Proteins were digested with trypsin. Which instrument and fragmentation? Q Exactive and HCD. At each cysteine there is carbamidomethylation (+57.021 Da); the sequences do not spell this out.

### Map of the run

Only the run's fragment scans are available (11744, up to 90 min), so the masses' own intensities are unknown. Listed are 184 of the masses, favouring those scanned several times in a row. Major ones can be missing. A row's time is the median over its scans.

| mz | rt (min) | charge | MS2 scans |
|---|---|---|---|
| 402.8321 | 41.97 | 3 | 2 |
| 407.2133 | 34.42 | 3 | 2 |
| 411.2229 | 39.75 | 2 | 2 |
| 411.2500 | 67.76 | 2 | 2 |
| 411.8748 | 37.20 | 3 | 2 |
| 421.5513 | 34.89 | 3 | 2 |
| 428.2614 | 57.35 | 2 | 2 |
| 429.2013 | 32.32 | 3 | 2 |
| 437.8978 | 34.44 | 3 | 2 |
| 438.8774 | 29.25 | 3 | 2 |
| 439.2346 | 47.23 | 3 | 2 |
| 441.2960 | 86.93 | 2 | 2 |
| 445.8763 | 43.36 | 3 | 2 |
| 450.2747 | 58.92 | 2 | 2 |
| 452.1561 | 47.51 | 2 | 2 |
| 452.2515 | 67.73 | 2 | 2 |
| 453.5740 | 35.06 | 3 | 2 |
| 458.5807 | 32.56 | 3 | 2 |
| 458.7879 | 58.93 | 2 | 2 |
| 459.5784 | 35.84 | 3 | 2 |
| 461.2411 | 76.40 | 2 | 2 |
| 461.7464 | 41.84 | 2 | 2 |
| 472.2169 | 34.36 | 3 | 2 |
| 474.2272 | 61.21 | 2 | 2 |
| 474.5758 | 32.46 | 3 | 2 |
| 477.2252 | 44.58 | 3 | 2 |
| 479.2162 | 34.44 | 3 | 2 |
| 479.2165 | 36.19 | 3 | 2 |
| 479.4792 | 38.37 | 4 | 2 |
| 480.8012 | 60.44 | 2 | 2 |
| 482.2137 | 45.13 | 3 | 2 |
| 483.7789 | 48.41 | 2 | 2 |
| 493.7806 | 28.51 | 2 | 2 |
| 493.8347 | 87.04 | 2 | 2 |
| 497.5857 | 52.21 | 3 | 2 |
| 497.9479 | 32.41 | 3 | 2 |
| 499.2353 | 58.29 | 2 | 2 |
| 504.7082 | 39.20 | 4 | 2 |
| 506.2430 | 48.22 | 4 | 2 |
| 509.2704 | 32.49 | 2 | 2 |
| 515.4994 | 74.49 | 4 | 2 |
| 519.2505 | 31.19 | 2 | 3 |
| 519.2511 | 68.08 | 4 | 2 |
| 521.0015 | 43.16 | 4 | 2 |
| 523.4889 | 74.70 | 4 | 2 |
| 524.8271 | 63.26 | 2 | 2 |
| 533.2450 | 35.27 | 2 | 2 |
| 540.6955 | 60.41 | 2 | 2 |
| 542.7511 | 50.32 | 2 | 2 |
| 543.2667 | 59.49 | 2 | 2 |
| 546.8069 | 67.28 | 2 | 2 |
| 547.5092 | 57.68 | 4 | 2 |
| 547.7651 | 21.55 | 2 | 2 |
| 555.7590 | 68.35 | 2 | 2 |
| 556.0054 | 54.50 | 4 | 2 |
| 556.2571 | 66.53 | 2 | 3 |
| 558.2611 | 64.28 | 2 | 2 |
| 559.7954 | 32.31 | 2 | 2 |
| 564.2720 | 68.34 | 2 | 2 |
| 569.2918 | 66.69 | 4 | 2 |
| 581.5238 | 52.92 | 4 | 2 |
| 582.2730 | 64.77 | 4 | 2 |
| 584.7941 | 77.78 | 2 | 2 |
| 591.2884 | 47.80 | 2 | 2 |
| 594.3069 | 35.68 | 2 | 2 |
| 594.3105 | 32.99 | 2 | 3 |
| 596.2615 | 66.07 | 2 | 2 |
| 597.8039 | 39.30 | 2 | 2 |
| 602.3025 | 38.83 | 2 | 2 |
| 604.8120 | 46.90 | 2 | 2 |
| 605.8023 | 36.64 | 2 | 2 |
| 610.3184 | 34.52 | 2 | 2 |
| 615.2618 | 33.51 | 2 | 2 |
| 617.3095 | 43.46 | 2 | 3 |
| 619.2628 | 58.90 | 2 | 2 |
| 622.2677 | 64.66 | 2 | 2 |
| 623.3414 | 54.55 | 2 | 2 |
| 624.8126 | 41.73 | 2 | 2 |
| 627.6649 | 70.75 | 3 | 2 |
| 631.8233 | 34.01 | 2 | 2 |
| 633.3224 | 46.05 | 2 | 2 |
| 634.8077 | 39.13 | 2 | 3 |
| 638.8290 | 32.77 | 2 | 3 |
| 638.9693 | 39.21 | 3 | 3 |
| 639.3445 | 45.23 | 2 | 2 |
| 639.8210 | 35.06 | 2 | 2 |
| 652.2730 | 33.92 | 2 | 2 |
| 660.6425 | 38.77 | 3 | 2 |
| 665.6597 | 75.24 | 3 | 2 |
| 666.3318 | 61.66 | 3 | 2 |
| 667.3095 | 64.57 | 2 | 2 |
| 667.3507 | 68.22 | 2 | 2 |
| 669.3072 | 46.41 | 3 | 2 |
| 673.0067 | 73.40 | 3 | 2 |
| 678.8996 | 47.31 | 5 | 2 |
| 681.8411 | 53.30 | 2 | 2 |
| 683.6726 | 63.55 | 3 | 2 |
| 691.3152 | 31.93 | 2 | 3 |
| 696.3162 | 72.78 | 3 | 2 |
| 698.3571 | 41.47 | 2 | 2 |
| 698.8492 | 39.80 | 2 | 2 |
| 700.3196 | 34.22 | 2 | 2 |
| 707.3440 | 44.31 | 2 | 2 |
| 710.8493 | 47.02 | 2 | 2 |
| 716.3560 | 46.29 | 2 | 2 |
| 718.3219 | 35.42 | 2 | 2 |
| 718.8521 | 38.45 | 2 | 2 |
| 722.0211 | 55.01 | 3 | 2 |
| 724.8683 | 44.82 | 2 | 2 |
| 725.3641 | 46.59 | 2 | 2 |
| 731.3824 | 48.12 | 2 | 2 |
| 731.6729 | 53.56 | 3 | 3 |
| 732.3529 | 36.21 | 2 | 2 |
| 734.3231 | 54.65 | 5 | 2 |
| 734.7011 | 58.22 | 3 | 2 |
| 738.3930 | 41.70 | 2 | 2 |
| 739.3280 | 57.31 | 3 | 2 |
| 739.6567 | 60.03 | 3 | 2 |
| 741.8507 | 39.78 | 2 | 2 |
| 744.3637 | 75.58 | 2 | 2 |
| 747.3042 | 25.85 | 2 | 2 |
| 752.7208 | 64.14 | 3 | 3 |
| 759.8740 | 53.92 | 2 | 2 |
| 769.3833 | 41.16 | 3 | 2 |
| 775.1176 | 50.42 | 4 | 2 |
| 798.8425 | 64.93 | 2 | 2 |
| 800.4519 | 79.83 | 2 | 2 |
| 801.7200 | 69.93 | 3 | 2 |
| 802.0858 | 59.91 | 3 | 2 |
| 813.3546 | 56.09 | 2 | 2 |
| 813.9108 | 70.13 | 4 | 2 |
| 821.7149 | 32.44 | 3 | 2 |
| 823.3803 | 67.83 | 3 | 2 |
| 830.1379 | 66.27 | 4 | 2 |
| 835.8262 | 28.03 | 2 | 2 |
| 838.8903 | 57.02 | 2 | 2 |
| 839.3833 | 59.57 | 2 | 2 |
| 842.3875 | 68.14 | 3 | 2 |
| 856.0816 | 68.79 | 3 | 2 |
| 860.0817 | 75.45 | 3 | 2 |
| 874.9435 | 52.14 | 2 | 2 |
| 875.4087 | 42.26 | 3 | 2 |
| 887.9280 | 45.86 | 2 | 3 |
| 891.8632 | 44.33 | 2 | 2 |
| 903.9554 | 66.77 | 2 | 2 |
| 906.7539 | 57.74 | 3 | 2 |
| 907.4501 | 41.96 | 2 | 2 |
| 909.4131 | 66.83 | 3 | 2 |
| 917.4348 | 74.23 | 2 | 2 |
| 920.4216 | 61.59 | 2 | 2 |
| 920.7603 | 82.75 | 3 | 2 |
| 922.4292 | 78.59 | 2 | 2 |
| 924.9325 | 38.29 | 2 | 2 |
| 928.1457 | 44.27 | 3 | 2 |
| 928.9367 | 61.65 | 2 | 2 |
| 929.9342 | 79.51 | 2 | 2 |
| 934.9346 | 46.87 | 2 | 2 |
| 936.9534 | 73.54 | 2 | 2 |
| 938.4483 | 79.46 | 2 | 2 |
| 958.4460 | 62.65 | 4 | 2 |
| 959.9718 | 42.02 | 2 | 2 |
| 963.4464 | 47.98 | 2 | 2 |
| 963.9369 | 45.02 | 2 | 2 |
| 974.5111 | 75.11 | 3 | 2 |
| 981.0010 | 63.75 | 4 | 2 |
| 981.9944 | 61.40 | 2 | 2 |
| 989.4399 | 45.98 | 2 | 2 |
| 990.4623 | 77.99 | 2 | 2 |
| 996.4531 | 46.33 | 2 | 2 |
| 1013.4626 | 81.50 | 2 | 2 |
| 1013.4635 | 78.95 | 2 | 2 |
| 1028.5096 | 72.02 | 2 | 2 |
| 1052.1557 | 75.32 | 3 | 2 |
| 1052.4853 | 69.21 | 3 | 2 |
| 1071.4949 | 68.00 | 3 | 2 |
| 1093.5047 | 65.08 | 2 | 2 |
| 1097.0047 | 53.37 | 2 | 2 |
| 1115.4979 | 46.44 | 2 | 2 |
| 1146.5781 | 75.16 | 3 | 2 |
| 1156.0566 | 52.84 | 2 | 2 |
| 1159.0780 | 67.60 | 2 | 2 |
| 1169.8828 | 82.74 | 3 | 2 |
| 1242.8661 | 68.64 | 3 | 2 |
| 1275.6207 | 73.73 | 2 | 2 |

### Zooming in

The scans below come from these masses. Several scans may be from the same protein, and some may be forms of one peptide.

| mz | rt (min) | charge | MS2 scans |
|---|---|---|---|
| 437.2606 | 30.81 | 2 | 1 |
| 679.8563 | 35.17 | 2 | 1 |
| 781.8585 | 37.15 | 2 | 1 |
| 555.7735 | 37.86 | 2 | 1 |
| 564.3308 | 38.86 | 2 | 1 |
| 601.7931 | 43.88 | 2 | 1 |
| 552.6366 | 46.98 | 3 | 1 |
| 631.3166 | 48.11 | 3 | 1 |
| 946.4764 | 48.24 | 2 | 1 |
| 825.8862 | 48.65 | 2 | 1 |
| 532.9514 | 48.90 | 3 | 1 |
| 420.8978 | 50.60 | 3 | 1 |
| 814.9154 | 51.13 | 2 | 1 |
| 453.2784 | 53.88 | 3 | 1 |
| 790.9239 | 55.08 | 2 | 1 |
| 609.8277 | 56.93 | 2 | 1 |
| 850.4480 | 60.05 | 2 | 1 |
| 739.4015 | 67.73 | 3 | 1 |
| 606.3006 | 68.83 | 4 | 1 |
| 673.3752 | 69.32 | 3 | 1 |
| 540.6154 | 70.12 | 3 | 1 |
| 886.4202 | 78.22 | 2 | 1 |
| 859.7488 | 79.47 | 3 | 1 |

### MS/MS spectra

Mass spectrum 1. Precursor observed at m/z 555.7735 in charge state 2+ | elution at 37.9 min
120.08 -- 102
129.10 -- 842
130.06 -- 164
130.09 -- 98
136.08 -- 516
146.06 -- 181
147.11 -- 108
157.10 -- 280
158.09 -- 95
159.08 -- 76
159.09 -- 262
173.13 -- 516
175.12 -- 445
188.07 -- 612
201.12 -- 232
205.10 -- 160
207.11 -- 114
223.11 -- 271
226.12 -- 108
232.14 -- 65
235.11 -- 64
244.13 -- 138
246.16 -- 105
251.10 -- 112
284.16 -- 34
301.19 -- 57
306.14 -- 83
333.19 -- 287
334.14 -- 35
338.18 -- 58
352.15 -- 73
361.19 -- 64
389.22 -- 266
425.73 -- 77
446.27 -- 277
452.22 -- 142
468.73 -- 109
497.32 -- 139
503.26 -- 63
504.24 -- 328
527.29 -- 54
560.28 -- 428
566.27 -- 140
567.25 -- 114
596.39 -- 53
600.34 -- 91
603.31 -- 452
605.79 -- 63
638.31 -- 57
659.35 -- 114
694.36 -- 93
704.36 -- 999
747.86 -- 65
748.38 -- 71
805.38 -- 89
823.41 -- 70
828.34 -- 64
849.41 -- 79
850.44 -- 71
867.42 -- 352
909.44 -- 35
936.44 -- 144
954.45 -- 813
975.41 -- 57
Fragment ions: y1 +R (175.12) | y3 +VD (389.22) | y4 +D (504.24) | y5 +V (603.31) | y6 +T (704.36) | y7 +Y (867.42) | y8 +S (954.45) | b2 +GV (157.10) | b3 +S (244.13) | y1-NH3 (158.09) | y7-H2O (849.41) | y8-H2O++ (468.73) | b3-H2O (226.12) | a2 (129.10) | TV-CO internal (173.13) | TV internal (201.12) | SY-CO internal (223.11) | SY internal (251.10) | SYT-H2O internal (334.14) | SYT internal (352.15) | imm. Y (136.08)
Proposed peptide: GVSYTVDVDR - very strong

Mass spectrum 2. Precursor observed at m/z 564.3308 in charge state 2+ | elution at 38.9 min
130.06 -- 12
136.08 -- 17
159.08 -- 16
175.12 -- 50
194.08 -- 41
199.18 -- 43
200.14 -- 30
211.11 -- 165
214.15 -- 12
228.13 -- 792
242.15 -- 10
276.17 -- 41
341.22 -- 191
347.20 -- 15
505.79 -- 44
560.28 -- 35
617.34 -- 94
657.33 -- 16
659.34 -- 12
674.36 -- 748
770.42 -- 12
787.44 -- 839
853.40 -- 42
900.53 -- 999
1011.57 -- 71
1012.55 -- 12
Fragment ions: y1 +R (175.12) | y2 +T (276.17) | y3 +A (347.20) | y6 +GNV (617.34) | y7 +G (674.36) | y8 +I (787.44) | y9 +I (900.53) | b2 +VQ (228.13) | b3 +I (341.22) | y7-NH3 (657.33) | y8-NH3 (770.42) | y10-H2O++ (505.79) | b2-NH3 (211.11) | a2 (200.14) | QI-CO internal (214.15) | QI internal (242.15)
Proposed peptide: VQIIGGNVATR - very strong

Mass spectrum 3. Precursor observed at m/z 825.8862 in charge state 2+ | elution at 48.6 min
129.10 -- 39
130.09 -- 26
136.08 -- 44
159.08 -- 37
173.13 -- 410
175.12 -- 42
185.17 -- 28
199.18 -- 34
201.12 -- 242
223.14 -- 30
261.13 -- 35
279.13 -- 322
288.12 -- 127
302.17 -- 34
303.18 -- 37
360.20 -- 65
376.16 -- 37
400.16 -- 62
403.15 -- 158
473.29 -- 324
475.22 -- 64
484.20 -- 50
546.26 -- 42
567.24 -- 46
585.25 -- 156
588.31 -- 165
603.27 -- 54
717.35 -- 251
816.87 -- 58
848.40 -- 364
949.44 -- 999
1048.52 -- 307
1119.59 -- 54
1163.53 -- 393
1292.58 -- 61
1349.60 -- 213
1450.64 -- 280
Fragment ions: y1 +R (175.12) | y3 +GA (303.18) | y4 +G (360.20) | y5 +L (473.29) | y6 +D (588.31) | y7 +E (717.35) | y8 +M (848.40) | y9 +T (949.44) | y9++ (475.22) | y10 +V (1048.52) | y11 +D (1163.53) | y12 +E (1292.58) | y13 +G (1349.60) | y14 +T (1450.64) | b2 +TV (201.12) | b3 +T (302.17) | b6 +GED (603.27) | b6-H2O (585.25) | a2 (173.13) | parent-H2O++ (816.87) | TG internal (159.08) | TGE internal (288.12) | TGED internal (403.15)
Proposed peptide: TVTGEDVTMEDLGGAR - very strong

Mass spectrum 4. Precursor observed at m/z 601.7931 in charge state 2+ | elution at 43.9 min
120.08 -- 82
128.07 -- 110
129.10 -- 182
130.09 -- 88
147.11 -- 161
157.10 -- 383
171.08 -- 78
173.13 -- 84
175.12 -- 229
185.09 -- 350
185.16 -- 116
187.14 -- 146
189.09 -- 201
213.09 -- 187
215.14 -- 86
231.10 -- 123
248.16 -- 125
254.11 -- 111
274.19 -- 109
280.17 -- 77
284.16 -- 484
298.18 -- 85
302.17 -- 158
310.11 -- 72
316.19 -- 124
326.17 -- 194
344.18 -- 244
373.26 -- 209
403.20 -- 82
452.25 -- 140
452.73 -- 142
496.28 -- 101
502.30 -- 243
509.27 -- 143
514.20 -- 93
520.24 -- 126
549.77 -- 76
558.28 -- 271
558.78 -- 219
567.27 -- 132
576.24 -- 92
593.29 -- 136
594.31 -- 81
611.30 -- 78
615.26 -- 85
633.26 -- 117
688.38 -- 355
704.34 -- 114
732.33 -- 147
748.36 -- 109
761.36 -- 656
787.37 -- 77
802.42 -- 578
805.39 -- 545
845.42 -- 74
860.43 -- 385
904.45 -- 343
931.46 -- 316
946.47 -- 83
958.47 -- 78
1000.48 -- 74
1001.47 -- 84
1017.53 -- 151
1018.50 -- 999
Fragment ions: y1 +R (175.12) | y2 +V (274.19) | y3 +V (373.26) | y4 +E (502.30) | y5 +W (688.38) | y6 +N (802.42) | y7 +E (931.46) | y8 +S (1018.50) | y9++ +P (558.28) | b2 +SP (185.09) | y8-H2O (1000.48) | y8-NH3 (1001.47) | y9-NH3++ (549.77) | b3-H2O (254.11) | a2 (157.10)
Proposed peptide: SPSENWEVVR - very strong

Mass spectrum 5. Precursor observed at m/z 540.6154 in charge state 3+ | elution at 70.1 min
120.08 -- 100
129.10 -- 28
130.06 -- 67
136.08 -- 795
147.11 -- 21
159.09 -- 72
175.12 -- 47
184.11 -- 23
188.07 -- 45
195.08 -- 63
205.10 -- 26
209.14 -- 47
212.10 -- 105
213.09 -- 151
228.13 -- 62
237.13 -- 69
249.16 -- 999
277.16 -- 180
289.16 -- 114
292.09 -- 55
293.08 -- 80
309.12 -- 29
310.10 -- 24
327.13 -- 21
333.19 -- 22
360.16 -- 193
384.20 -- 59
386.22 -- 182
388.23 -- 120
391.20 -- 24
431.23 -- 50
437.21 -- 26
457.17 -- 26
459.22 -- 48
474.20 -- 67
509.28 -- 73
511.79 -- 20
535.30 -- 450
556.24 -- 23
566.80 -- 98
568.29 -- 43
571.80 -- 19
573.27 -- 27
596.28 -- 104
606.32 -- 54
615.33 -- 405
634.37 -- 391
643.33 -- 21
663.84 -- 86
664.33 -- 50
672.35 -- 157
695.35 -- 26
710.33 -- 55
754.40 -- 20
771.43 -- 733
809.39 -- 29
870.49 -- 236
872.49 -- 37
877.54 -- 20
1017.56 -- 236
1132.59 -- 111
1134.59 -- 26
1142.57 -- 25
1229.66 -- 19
Fragment ions: y1 +R (175.12) | y3 +GG (289.16) | y4 +V (388.23) | y5 +F (535.30) | y6 +V (634.37) | y7 +H (771.43) | y7++ (386.22) | y8 +V (870.49) | y9 +F (1017.56) | y9++ (509.28) | y10 +D (1132.59) | y10++ (566.80) | y11++ +P (615.33) | y12++ +N (672.35) | b2 +YI (277.16) | b3 +N (391.20) | y7-NH3 (754.40) | y11-H2O++ (606.32) | a2 (249.16) | NP-CO internal (184.11) | VH-CO internal (209.14) | NP internal (212.10) | PD internal (213.09) | IN internal (228.13) | VH internal (237.13) | NPD internal (327.13) | PDF internal (360.16) | FVH internal (384.20) | PDFV internal (459.22) | NPDF internal (474.20) | PDFVH internal (596.28) | PDFVHV internal (695.35) | imm. F (120.08) | imm. Y (136.08)
Proposed peptide: YINPDFVHVFVGGR - very strong

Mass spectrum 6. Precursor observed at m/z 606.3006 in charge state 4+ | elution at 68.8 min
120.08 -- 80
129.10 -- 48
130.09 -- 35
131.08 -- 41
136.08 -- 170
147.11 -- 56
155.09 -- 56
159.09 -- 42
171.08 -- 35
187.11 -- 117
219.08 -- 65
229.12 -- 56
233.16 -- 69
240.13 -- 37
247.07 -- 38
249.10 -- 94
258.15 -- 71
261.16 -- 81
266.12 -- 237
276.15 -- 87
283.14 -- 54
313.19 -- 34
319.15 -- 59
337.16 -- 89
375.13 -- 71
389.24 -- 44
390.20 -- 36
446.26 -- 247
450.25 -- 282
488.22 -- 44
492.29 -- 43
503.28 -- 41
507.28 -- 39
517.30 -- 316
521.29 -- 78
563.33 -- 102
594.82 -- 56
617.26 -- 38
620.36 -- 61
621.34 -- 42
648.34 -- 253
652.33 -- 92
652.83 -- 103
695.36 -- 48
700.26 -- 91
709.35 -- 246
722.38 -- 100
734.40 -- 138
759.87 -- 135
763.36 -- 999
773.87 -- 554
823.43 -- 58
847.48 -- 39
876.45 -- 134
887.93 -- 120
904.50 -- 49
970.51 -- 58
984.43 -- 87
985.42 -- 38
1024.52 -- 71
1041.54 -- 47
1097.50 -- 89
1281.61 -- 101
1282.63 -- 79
Fragment ions: y1 +K (147.11) | y2 +E (276.15) | y3 +L (389.24) | y4 +G (446.26) | y5 +A (517.30) | y6 +M (648.34) | y7 +D (763.36) | y8 +I (876.45) | b2 +HQ (266.12) | b3 +A (337.16) | b4 +I (450.25) | b5 +L (563.33) | b6 +G (620.36) | b7 +N (734.40) | b8 +I (847.48) | b9 +G (904.50) | b10++ +H (521.29) | b11++ +F (594.82) | b12++ +D (652.33) | b13++ +N (709.35) | b14++ +E (773.87) | b16++ +ID (887.93) | y1-H2O (129.10) | y1-NH3 (130.09) | y2-H2O (258.15) | b2-NH3 (249.10) | b3-H2O (319.15) | DM-CO internal (219.08) | ID internal (229.12) | DM internal (247.07) | QAI internal (313.19) | DMAG internal (375.13) | imm. F (120.08) | b12++ M+1 (652.83)
Proposed peptide: HQAILGNIGHFDNEIDMAGLEK - very strong

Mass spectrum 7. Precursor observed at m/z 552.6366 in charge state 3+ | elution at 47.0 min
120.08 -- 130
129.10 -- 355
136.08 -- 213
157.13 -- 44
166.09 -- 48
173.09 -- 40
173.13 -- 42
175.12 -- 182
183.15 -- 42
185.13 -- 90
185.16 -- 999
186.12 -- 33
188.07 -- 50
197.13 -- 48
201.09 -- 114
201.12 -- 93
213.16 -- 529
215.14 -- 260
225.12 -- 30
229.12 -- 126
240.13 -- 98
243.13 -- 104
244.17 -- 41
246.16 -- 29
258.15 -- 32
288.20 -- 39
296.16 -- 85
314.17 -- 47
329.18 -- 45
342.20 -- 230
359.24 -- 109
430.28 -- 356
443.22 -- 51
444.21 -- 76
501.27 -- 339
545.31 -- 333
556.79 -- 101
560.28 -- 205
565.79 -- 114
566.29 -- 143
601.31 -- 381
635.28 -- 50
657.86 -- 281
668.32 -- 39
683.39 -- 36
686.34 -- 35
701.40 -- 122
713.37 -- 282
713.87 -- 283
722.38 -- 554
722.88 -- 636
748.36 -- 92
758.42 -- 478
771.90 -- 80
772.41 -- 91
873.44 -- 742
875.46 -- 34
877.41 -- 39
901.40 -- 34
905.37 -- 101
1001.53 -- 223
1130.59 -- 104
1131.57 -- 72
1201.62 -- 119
Fragment ions: y1 +R (175.12) | y2 +I (288.20) | y3 +A (359.24) | y4 +A (430.28) | y5 +D (545.31) | y7 +GV (701.40) | y8 +G (758.42) | y9 +D (873.44) | y10 +K (1001.53) | y10++ (501.27) | y11 +E (1130.59) | y11++ (565.79) | y12 +A (1201.62) | y12++ (601.31) | y13++ +I (657.86) | y14++ +E (722.38) | y15++ +V (771.90) | b2 +LV (213.16) | b3 +E (342.20) | y7-H2O (683.39) | y11-H2O++ (556.79) | y14-H2O++ (713.37) | y14-NH3++ (713.87) | a2 (185.16) | IA-CO internal (157.13) | AE-CO internal (173.09) | IA internal (185.13) | AE internal (201.09) | VE-CO internal (201.12) | EI-CO internal (215.14) | EI-H2O internal (225.12) | VE internal (229.12) | EK-H2O internal (240.13) | EI internal (243.13) | EK internal (258.15) | EIA-H2O internal (296.16) | EIA internal (314.17) | AEK internal (329.18) | EIAE internal (443.22) | y11++ M+1 (566.29) | y14++ M+1 (722.88) | y15++ M+1 (772.41)
Proposed peptide: LVEIAEKDGGVDAAIR - very strong

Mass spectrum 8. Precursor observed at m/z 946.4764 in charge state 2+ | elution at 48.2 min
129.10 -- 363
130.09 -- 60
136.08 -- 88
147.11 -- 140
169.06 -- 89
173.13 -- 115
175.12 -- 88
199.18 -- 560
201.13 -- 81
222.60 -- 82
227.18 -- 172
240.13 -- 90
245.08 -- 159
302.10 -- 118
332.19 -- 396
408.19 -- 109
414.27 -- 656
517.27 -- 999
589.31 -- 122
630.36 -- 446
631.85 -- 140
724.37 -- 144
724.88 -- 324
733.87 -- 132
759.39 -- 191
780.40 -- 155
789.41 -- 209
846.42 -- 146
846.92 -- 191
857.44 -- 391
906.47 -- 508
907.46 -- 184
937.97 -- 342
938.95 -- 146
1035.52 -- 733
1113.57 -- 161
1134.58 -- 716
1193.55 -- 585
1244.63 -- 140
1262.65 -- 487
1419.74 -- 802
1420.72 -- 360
Fragment ions: y1 +K (147.11) | y3 +GQ (332.19) | y5 +GQ (517.27) | y6 +I (630.36) | y7 +E (759.39) | y8 +F (906.47) | y9 +E (1035.52) | y10 +V (1134.58) | y11 +K (1262.65) | y11++ (631.85) | y13++ +GQ (724.37) | y15++ +DE (846.42) | b2 +SL (201.13) | b8 (857.44) | y1-H2O (129.10) | y1-NH3 (130.09) | y14-NH3++ (780.40) | a2 (173.13) | parent-NH3++ (937.97) | DE internal (245.08) | DEG internal (302.10) | y15++ M+1 (846.92)
Proposed peptide: SLDEGQKVEFEIGQGQK - very strong

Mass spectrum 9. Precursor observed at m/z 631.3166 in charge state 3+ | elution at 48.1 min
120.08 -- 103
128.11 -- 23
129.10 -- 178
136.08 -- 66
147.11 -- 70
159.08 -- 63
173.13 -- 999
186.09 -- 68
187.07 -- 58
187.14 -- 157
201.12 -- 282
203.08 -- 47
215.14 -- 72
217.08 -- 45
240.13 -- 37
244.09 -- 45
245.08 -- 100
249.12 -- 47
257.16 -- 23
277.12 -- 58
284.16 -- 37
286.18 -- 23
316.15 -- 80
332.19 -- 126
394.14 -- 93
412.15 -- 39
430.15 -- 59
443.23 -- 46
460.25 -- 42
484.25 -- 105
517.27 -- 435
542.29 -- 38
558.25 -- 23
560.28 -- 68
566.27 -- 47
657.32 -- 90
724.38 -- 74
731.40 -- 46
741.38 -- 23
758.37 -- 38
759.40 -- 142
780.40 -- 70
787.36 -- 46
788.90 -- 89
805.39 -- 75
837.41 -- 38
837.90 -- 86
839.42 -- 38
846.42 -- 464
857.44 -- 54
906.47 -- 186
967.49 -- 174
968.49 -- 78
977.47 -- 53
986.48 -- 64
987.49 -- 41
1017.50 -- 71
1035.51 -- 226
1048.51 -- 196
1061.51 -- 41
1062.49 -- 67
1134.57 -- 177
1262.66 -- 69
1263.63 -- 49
The same neutral mass as scan 8, at another charge and at about the same time. The peaks in common include that scan's y5, y7, y8, y9, y10, y11, y13++ and y15++.
Fragment ions: y1 +K (147.11) | y3 +GQ (332.19) | y4 +Q (460.25) | y5 +G (517.27) | y7 +EI (759.40) | y8 +F (906.47) | y9 +E (1035.51) | y10 +V (1134.57) | y11 +K (1262.66) | y13++ +GQ (724.38) | y14++ +E (788.90) | y15++ +D (846.42) | b2 +SL (201.12) | b3 +D (316.15) | b7 (758.37) | b8 +V (857.44) | b9 +E (986.48) | y1-H2O (129.10) | y2-H2O (257.16) | y4-NH3 (443.23) | y7-H2O (741.38) | y9-H2O (1017.50) | y14-NH3++ (780.40) | y15-H2O++ (837.41) | y15-NH3++ (837.90) | b8-H2O (839.42) | a2 (173.13) | EG-CO internal (159.08) | GQ internal (186.09) | EG internal (187.07) | DE-CO internal (217.08) | DE internal (245.08) | EF-CO internal (249.12) | EF internal (277.12) | DEGQ internal (430.15) | imm. F (120.08)
Proposed peptide: SLDEGQKVEFEIGQGQK - very strong

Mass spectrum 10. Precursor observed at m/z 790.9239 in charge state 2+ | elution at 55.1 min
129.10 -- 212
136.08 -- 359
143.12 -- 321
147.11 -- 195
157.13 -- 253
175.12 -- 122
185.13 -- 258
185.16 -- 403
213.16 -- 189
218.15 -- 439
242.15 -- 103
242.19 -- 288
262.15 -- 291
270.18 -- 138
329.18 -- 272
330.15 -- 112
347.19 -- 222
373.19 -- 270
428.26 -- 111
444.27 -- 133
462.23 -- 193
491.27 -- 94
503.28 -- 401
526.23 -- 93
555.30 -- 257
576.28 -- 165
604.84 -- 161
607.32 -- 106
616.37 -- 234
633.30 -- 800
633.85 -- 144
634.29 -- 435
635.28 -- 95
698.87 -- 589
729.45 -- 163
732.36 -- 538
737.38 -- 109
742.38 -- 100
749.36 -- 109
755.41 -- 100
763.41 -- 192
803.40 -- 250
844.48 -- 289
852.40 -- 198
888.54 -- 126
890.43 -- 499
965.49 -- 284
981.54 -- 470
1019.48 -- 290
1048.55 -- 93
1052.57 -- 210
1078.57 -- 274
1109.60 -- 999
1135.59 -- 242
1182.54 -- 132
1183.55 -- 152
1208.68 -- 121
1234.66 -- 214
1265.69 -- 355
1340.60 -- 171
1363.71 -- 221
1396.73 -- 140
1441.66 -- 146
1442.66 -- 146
Fragment ions: y1 +K (147.11) | y2 +A (218.15) | y3 +E (347.19) | y5 +GV (503.28) | y6 +I (616.37) | y7 +I (729.45) | y8 +D (844.48) | y9 +H (981.54) | y9++ (491.27) | y10 +A (1052.57) | y11 +G (1109.60) | y11++ (555.30) | y12++ +V (604.84) | y13 +G (1265.69) | y14 +M (1396.73) | y14++ (698.87) | y15++ +L (755.41) | b2 +AL (185.13) | b4 +MG (373.19) | b8 (737.38) | b9 +D (852.40) | b10 +I (965.49) | b11 +I (1078.57) | b12 +G (1135.59) | b13 +V (1234.66) | b14 +E (1363.71) | y1-H2O (129.10) | y3-H2O (329.18) | a2 (157.13) | IGV internal (270.18)
Proposed peptide: ALMGVGAHDIIGVEAK - very strong

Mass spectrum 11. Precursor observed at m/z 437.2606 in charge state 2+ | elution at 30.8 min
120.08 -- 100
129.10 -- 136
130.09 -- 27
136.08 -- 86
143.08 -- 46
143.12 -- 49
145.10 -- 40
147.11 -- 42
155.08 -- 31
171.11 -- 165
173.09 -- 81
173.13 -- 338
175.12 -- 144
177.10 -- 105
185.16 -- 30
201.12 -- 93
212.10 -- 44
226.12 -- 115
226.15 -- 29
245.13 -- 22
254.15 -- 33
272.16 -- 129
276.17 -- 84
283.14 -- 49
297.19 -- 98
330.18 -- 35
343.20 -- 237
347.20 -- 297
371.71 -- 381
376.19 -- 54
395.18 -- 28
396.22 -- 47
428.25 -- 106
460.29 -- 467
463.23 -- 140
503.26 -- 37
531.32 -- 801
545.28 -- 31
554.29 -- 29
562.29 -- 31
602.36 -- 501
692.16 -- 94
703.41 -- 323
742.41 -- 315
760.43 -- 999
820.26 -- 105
Fragment ions: y1 +R (175.12) | y2 +T (276.17) | y3 +A (347.20) | y4 +L (460.29) | y5 +A (531.32) | y6 +A (602.36) | y7 +T (703.41) | y8 +G (760.43) | b2 +IG (171.11) | b3 +T (272.16) | b4 +A (343.20) | y3-NH3 (330.18) | y8-H2O (742.41) | y8-H2O++ (371.71) | b3-H2O (254.15) | b5-H2O (396.22) | a2 (143.12) | parent-H2O++ (428.25) | AA internal (143.08) | TA-CO internal (145.10) | TA-H2O internal (155.08) | TA internal (173.09)
Proposed peptide: IGTAALATR - very strong

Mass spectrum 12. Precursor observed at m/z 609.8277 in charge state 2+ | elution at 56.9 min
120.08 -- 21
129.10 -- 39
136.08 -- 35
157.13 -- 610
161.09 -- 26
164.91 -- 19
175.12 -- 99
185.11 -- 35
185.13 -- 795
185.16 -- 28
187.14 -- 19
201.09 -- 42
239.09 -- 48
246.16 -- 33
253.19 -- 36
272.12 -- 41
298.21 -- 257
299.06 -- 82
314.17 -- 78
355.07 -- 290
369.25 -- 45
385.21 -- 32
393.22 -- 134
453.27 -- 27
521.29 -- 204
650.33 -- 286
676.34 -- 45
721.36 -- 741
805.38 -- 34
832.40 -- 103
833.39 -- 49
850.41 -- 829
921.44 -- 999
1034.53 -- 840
Fragment ions: y1 +R (175.12) | y2 +A (246.16) | y3 +F (393.22) | y4 +Q (521.29) | y5 +E (650.33) | y6 +A (721.36) | y7 +E (850.41) | y8 +A (921.44) | y9 +L (1034.53) | b2 +AI (185.13) | b3 +L (298.21) | b4 +A (369.25) | y7-H2O (832.40) | a2 (157.13) | AE internal (201.09) | AEA internal (272.12) | LAE internal (314.17) | LAEA internal (385.21) | imm. F (120.08)
Proposed peptide: AILAEAEQFAR - very strong

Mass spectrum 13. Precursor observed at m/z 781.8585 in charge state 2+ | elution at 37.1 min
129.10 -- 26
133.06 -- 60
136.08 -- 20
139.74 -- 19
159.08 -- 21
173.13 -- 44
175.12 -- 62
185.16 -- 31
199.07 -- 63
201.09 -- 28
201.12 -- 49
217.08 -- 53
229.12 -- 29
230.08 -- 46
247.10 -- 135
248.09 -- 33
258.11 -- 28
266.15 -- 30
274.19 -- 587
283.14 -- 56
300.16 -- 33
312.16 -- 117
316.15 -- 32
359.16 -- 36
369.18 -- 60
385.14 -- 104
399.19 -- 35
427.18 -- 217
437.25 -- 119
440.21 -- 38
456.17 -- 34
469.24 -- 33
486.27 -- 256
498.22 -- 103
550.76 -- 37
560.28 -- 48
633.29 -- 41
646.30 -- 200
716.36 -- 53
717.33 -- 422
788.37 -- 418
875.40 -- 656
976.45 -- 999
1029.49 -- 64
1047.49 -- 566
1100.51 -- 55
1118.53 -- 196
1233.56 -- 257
Fragment ions: y1 +R (175.12) | y2 +V (274.19) | y4 +PD (486.27) | y5 +C (646.30) | y6 +A (717.33) | y7 +A (788.37) | y8 +S (875.40) | y9 +T (976.45) | y10 +A (1047.49) | y11 +A (1118.53) | y12 +D (1233.56) | b2 +ES (217.08) | y4-NH3 (469.24) | y10-H2O (1029.49) | y11-H2O (1100.51) | y11-H2O++ (550.76) | b2-H2O (199.07) | b3-H2O (312.16) | b4-H2O (427.18) | b5-H2O (498.22) | SA internal (159.08) | SI-CO internal (173.13) | SI internal (201.12) | ID internal (229.12) | DAA internal (258.11) | IDA internal (300.16) | SID internal (316.15) | DAAT internal (359.16)
Proposed peptide: ESIDAATSAACPDVR - very strong

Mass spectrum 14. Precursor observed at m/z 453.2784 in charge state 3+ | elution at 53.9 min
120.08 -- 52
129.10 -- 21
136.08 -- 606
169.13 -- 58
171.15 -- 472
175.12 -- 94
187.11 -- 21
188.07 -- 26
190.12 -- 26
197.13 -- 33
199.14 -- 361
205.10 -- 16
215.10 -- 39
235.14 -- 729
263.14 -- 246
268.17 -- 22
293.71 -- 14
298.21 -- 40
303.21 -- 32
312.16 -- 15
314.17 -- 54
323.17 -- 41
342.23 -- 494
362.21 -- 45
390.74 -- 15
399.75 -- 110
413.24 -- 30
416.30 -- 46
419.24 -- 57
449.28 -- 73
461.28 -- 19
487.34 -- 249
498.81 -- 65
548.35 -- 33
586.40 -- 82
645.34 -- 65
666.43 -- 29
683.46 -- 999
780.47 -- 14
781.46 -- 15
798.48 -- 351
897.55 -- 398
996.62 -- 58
Fragment ions: y1 +R (175.12) | y2 +K (303.21) | y3 +L (416.30) | y4 +A (487.34) | y5 +V (586.40) | y5++ (293.71) | y6 +P (683.46) | y6++ (342.23) | y7 +D (798.48) | y7++ (399.75) | y8 +V (897.55) | y8++ (449.28) | y9 +V (996.62) | y9++ (498.81) | y10++ +V (548.35) | b2 +YV (263.14) | b3 +V (362.21) | b4 +V (461.28) | y6-NH3 (666.43) | y7-H2O (780.47) | y7-NH3 (781.46) | y7-H2O++ (390.74) | a2 (235.14) | PV-CO internal (169.13) | VV-CO internal (171.15) | VD-CO internal (187.11) | PV internal (197.13) | VV internal (199.14) | VD internal (215.10) | PVA internal (268.17) | VVV internal (298.21) | VDP internal (312.16) | VVD internal (314.17) | VVVD internal (413.24) | imm. Y (136.08)
Proposed peptide: YVVVVDPVALKR - very strong

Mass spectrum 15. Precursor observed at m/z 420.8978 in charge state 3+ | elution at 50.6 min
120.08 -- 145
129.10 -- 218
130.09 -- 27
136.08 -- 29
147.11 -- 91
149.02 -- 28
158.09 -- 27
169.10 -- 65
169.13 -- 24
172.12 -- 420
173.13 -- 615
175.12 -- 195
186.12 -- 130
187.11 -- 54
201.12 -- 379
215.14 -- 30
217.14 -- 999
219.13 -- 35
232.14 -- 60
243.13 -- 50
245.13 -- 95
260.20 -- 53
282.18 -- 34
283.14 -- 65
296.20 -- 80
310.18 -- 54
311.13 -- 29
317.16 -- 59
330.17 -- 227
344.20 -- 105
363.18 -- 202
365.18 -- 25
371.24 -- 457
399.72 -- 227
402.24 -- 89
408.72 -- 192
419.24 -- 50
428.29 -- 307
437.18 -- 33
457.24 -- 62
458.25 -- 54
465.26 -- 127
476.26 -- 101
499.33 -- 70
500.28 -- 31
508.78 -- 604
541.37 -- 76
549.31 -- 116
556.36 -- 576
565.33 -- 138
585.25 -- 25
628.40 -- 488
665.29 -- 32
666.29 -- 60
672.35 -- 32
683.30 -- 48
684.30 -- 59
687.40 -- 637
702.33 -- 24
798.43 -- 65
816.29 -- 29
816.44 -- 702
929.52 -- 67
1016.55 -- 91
Fragment ions: y1 +R (175.12) | y3 +PV (371.24) | y3++ (186.12) | y4 +K (499.33) | y5 +G (556.36) | y6 +M (687.40) | y6++ (344.20) | y7 +E (816.44) | y7++ (408.72) | y8 +L (929.52) | y8++ (465.26) | y9 +S (1016.55) | y9++ (508.78) | y10++ +I (565.33) | b2 +MI (245.13) | y1-NH3 (158.09) | y7-H2O (798.43) | y7-H2O++ (399.72) | a2 (217.14) | IS-CO internal (173.13) | IS internal (201.12) | LE-CO internal (215.14) | LE internal (243.13) | MGK internal (317.16) | SLE internal (330.17)
Proposed peptide: MISLEMGKPVR - very strong

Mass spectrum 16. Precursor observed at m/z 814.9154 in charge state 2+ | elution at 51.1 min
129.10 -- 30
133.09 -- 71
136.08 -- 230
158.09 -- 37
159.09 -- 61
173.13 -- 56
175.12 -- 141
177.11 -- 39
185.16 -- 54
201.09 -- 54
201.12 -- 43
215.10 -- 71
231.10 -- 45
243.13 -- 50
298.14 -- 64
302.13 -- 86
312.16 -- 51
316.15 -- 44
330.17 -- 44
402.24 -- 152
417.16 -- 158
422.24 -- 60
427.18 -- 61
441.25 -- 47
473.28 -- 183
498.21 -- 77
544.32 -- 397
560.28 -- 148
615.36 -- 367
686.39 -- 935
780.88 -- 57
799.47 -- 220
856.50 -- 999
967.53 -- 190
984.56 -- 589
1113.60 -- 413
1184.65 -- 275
Fragment ions: y1 +R (175.12) | y3 +NI (402.24) | y4 +A (473.28) | y5 +A (544.32) | y6 +A (615.36) | y7 +A (686.39) | y8 +I (799.47) | y9 +G (856.50) | y10 +Q (984.56) | y11 +E (1113.60) | y12 +A (1184.65) | b2 +VD (215.10) | b3 +T (316.15) | y1-NH3 (158.09) | y10-NH3 (967.53) | b3-H2O (298.14) | b4-H2O (427.18) | b5-H2O (498.21) | EA internal (201.09) | TE internal (231.10) | TEA internal (302.13) | DTEA internal (417.16)
Proposed peptide: VDTEAEQGIAAAANIR - very strong

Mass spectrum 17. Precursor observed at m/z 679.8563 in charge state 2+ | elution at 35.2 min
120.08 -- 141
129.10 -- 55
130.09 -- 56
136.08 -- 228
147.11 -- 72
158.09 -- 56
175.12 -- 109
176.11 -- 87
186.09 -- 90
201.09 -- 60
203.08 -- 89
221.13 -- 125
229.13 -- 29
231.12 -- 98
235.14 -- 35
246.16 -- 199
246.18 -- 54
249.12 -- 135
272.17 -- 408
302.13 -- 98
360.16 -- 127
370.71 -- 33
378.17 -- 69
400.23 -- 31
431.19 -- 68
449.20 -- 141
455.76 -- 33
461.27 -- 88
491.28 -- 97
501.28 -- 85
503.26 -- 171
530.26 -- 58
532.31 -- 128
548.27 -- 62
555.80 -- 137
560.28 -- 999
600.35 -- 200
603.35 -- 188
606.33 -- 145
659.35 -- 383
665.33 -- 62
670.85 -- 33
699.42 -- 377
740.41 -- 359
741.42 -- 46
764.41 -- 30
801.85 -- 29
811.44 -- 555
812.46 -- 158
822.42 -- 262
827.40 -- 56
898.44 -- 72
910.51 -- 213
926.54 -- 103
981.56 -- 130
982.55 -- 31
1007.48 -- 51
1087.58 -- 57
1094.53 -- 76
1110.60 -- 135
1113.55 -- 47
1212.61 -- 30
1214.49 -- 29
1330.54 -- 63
Fragment ions: y1 +K (147.11) | y2 +V (246.18) | y4 +SQ (461.27) | y5 +A (532.31) | y6 +A (603.35) | y7 +H (740.41) | y7++ (370.71) | y8 +A (811.44) | y9 +V (910.51) | y9++ (455.76) | y10 +A (981.56) | y10++ (491.28) | y11 +E (1110.60) | y11++ (555.80) | y12++ +T (606.33) | b2 +FT (249.12) | b3 +E (378.17) | b4 +A (449.20) | b5 +V (548.27) | b8 +AHA (827.40) | b9 +A (898.44) | b11 +SQ (1113.55) | b12 +V (1212.61) | y1-H2O (129.10) | y1-NH3 (130.09) | b2-H2O (231.12) | b3-H2O (360.16) | b4-H2O (431.19) | b5-H2O (530.26) | a2 (221.13) | parent-H2O++ (670.85) | EA internal (201.09) | TEA internal (302.13) | imm. F (120.08)
Proposed peptide: FTEAVAHAASQVK - very strong

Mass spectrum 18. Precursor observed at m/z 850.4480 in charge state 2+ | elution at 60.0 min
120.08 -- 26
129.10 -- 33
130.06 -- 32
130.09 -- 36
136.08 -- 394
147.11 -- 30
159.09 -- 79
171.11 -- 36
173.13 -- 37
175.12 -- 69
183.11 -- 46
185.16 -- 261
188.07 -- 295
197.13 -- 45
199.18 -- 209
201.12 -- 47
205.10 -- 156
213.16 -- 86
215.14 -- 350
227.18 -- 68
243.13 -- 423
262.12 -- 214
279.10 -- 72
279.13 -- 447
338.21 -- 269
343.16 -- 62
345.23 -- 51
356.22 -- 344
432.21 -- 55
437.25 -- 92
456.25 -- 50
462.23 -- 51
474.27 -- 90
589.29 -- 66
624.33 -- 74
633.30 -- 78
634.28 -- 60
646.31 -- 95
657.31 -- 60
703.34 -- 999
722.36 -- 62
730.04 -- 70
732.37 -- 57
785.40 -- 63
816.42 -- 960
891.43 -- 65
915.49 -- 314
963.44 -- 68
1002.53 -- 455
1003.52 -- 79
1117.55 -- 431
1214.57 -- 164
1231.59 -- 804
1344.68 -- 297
Fragment ions: y1 +R (175.12) | y3 +AV (345.23) | y4 +E (474.27) | y5 +D (589.29) | y6 +G (646.31) | y7 +G (703.34) | y8 +I (816.42) | y9 +V (915.49) | y10 +S (1002.53) | y11 +D (1117.55) | y12 +N (1231.59) | y13 +L (1344.68) | b2 +EI (243.13) | b3 +L (356.22) | b7 (785.40) | y12-NH3 (1214.57) | b3-H2O (338.21) | a2 (215.14) | IG internal (171.11) | VI-CO internal (185.16) | IL-CO internal (199.18) | VI internal (213.16) | IL internal (227.18) | LND internal (343.16)
Proposed peptide: EILLNDSVIGGDEAVR - very strong

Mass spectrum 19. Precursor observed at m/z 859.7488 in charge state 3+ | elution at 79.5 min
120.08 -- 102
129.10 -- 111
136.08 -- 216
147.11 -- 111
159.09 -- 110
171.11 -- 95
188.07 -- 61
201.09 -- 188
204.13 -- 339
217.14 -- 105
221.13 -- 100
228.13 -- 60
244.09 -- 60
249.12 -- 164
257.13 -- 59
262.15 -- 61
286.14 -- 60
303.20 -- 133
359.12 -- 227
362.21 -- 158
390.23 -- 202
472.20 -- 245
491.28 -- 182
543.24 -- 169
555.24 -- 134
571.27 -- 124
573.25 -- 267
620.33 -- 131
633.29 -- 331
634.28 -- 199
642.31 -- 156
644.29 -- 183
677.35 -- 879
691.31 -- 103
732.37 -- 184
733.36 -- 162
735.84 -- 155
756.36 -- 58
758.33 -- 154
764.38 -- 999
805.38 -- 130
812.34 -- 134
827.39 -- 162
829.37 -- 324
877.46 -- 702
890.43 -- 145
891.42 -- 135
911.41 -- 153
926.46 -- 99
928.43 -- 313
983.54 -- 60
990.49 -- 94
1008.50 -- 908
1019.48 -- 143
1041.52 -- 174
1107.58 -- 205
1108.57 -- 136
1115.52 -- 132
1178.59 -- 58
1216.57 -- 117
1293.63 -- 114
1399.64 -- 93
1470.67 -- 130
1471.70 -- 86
Fragment ions: y1 +K (147.11) | y2 +G (204.13) | y3 +V (303.20) | y4 +S (390.23) | y5 +T (491.28) | y6 +E (620.33) | y7 +G (677.35) | y8 +S (764.38) | y9 +L (877.46) | y10 +M (1008.50) | y12 +AV (1178.59) | y13 +D (1293.63) | b2 +AE (201.09) | b6 (573.25) | b7 +A (644.29) | b8 +N (758.33) | b9 +A (829.37) | b10 +V (928.43) | b11 +L (1041.52) | b15 (1399.64) | b16 +A (1470.67) | y1-H2O (129.10) | y10-H2O (990.49) | b6-H2O (555.24) | b9-NH3 (812.34) | b10-NH3 (911.41) | VA internal (171.11) | DGA internal (244.09) | ANA internal (257.13) | DVA internal (286.14) | DGAD internal (359.12)
Proposed peptide: AEASDVANAVLDGADAVMLSGETSVGK - very strong

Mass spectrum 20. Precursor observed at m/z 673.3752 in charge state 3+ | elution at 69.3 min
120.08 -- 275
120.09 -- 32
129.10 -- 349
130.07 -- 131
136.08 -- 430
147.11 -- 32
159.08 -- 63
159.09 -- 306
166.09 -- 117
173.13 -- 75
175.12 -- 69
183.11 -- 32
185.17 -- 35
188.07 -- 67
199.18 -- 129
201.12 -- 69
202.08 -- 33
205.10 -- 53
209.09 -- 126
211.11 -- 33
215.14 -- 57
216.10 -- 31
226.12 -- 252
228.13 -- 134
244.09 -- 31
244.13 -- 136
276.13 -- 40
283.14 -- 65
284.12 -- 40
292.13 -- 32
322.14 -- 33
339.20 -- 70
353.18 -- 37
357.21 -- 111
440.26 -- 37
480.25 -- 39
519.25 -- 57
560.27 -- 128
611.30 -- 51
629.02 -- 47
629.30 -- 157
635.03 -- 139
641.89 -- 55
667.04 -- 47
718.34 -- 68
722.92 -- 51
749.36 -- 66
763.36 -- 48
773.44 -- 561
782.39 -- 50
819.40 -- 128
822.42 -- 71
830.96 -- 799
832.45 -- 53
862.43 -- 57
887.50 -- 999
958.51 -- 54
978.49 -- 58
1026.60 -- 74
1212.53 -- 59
Fragment ions: y1 +R (175.12) | y4 +SQE (519.25) | y9 (1026.60) | y12++ +YVR (722.92) | y13++ +T (773.44) | y14++ +D (830.96) | y15++ +L (887.50) | b2 +DK (244.13) | b3 +L (357.21) | b2-H2O (226.12) | b3-H2O (339.20) | b6-H2O (718.34) | parent-H2O+++ (667.04) | IS-CO internal (173.13) | IS-H2O internal (183.11) | IS internal (201.12) | SQ internal (216.10) | imm. Y (136.08)
Proposed peptide: DKLDTYVRPLLAISQER selected as M+1 - strong

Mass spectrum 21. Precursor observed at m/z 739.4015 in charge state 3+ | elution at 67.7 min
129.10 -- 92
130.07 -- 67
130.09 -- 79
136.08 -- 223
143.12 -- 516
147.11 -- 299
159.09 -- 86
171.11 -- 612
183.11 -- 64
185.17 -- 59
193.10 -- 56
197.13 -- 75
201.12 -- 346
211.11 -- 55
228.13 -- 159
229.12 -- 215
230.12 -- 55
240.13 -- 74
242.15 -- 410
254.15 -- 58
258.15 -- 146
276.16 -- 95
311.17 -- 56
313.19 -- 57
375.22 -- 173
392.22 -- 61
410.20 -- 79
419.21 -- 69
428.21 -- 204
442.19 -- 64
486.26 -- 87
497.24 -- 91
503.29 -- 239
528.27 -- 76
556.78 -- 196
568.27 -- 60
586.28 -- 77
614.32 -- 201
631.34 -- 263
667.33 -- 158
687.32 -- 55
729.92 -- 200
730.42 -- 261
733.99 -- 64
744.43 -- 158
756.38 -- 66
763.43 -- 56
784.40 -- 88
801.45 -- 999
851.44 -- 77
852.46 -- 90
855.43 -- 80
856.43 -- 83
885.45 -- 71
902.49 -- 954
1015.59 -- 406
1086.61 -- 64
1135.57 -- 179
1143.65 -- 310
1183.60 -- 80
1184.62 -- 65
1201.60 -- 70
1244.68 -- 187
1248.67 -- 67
Fragment ions: y1 +K (147.11) | y2 +E (276.16) | y3 +V (375.22) | y4 +Q (503.29) | y5 +Q (631.34) | y6 +L (744.43) | y7 +G (801.45) | y8 +T (902.49) | y9 +L (1015.59) | y10 +A (1086.61) | y11 +G (1143.65) | y12 +T (1244.68) | b2 +AV (171.11) | b3 +A (242.15) | b4 +A (313.19) | b5 +D (428.21) | b7 +GT (586.28) | b14 (1201.60) | y1-H2O (129.10) | y1-NH3 (130.09) | y2-H2O (258.15) | y4-NH3 (486.26) | y5-NH3 (614.32) | b5-H2O (410.20) | b7-H2O (568.27) | b10-H2O (855.43) | b14-H2O (1183.60) | a2 (143.12) | TV-H2O internal (183.11) | TV internal (201.12) | VE-H2O internal (211.11) | QV internal (228.13) | VE internal (229.12) | TGA internal (230.12) | b10-H2O M+1 (856.43)
Proposed peptide: AVAADGTVTSVTGALTGLQQVEK - strong

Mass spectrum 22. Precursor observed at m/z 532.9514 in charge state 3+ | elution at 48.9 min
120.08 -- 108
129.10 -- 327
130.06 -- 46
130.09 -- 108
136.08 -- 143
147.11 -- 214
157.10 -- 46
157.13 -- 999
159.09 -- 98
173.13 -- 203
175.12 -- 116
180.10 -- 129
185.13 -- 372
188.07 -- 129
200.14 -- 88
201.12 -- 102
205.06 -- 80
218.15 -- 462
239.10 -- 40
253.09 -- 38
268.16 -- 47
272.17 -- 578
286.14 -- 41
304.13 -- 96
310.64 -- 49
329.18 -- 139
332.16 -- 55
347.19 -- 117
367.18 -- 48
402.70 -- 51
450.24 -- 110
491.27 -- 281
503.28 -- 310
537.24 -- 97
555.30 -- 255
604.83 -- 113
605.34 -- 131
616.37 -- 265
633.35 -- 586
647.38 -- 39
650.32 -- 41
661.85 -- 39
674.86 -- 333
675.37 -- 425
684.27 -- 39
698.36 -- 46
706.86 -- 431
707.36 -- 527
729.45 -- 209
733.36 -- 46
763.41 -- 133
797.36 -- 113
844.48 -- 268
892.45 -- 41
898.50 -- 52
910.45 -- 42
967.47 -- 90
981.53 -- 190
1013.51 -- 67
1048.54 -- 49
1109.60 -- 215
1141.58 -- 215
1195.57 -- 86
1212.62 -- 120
Relative to scan 10, the neutral mass is about 16.00 Da heavier. The peaks in common include that scan's y6, y7, y8, y9, y9++, y11, y11++ and y12++. Moved by the same mass, divided by the ion's charge: scan 10's y14++ to 706.86, y15++ to 763.41.
Fragment ions: y1 +K (147.11) | y2 +A (218.15) | y3 +E (347.19) | y5 +GV (503.28) | y6 +I (616.37) | y7 +I (729.45) | y8 +D (844.48) | y9 +H (981.53) | y9++ (491.27) | y11 +GA (1109.60) | y11++ (555.30) | y12++ +V (604.83) | y13++ +G (633.35) | y14++ +M[Oxidation] (706.86) | y15++ +L (763.41) | b2 +AL (185.13) | b3 +M[Oxidation] (332.16) | y1-H2O (129.10) | y1-NH3 (130.09) | y2-H2O (200.14) | y2-NH3 (201.12) | y3-H2O (329.18) | y14-CH4SO++ (674.86) | y14-NH3++ (698.36) | b3-CH4SO (268.16) | a2 (157.13) | GV internal (157.10) | M[Oxidation]G internal (205.06) | HD internal (253.09) | GVE internal (286.14) | M[Oxidation]GV internal (304.13) | y12++ M+1 (605.34) | y14-CH4SO++ M+1 (675.37) | y14++ M+1 (707.36)
Proposed peptide: ALM[Oxidation]GVGAHDIIGVEAK - very strong

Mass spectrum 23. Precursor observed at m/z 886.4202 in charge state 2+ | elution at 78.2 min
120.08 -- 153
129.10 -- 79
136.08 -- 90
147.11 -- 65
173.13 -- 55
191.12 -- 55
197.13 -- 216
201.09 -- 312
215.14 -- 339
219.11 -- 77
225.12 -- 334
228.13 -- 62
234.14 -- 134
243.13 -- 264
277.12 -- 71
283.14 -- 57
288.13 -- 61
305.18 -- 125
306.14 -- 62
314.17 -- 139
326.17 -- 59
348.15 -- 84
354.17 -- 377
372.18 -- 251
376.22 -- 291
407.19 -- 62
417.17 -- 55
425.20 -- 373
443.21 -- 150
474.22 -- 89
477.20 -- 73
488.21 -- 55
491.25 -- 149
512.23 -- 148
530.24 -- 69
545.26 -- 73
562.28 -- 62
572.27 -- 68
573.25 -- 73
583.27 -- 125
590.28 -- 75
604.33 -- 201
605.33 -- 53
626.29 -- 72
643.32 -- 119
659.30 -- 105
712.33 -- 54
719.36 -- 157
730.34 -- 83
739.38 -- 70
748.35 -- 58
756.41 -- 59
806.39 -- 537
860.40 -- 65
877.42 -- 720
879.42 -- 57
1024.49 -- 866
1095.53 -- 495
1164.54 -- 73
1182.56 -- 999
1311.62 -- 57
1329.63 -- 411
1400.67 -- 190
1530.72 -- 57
Fragment ions: y1 +K (147.11) | y2 +S (234.14) | y3 +A (305.18) | y4 +A (376.22) | y5 +D (491.25) | y6 +L (604.33) | y7 +D (719.36) | y8 +S (806.39) | y9 +A (877.42) | y10 +F (1024.49) | y11 +A (1095.53) | y12 +S (1182.56) | y13 +F (1329.63) | y14 +A (1400.67) | b2 +EL (243.13) | b3 +E (372.18) | b4 +A (443.21) | b5 +F (590.28) | b7 +SA (748.35) | y1-H2O (129.10) | y5-NH3 (474.22) | y9-NH3 (860.40) | y12-NH3++ (583.27) | y13-H2O (1311.62) | b2-H2O (225.12) | b3-H2O (354.17) | b4-H2O (425.20) | b5-H2O (572.27) | b6-H2O (659.30) | b7-H2O (730.34) | a2 (215.14) | a5 (562.28) | AF-CO internal (191.12) | EA internal (201.09) | AF internal (219.11) | AFS-H2O internal (288.13) | AFS internal (306.14) | LEA internal (314.17) | EAF internal (348.15) | imm. F (120.08)
Proposed peptide: ELEAFSAFASDLDAASK - very strong

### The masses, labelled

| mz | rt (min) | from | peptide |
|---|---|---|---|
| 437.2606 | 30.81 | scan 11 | IGTAALATR |
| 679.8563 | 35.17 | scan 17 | FTEAVAHAASQVK |
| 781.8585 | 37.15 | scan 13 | ESIDAATSAACPDVR |
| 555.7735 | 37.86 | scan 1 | GVSYTVDVDR |
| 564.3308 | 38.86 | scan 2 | VQIIGGNVATR |
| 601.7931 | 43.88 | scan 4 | SPSENWEVVR |
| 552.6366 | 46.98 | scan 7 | LVEIAEKDGGVDAAIR |
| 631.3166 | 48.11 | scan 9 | SLDEGQKVEFEIGQGQK |
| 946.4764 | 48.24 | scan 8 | SLDEGQKVEFEIGQGQK |
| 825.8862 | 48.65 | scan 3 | TVTGEDVTMEDLGGAR |
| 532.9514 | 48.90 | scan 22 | ALM[Oxidation]GVGAHDIIGVEAK |
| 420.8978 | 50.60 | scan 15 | MISLEMGKPVR |
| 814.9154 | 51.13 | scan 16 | VDTEAEQGIAAAANIR |
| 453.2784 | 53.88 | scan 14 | YVVVVDPVALKR |
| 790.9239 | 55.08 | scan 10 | ALMGVGAHDIIGVEAK |
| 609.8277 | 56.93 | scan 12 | AILAEAEQFAR |
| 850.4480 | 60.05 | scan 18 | EILLNDSVIGGDEAVR |
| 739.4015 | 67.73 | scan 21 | AVAADGTVTSVTGALTGLQQVEK |
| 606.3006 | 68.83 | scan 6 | HQAILGNIGHFDNEIDMAGLEK |
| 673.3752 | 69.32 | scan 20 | DKLDTYVRPLLAISQER selected as M+1 |
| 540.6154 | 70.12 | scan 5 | YINPDFVHVFVGGR |
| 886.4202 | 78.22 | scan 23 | ELEAFSAFASDLDAASK |
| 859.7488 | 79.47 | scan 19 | AEASDVANAVLDGADAVMLSGETSVGK |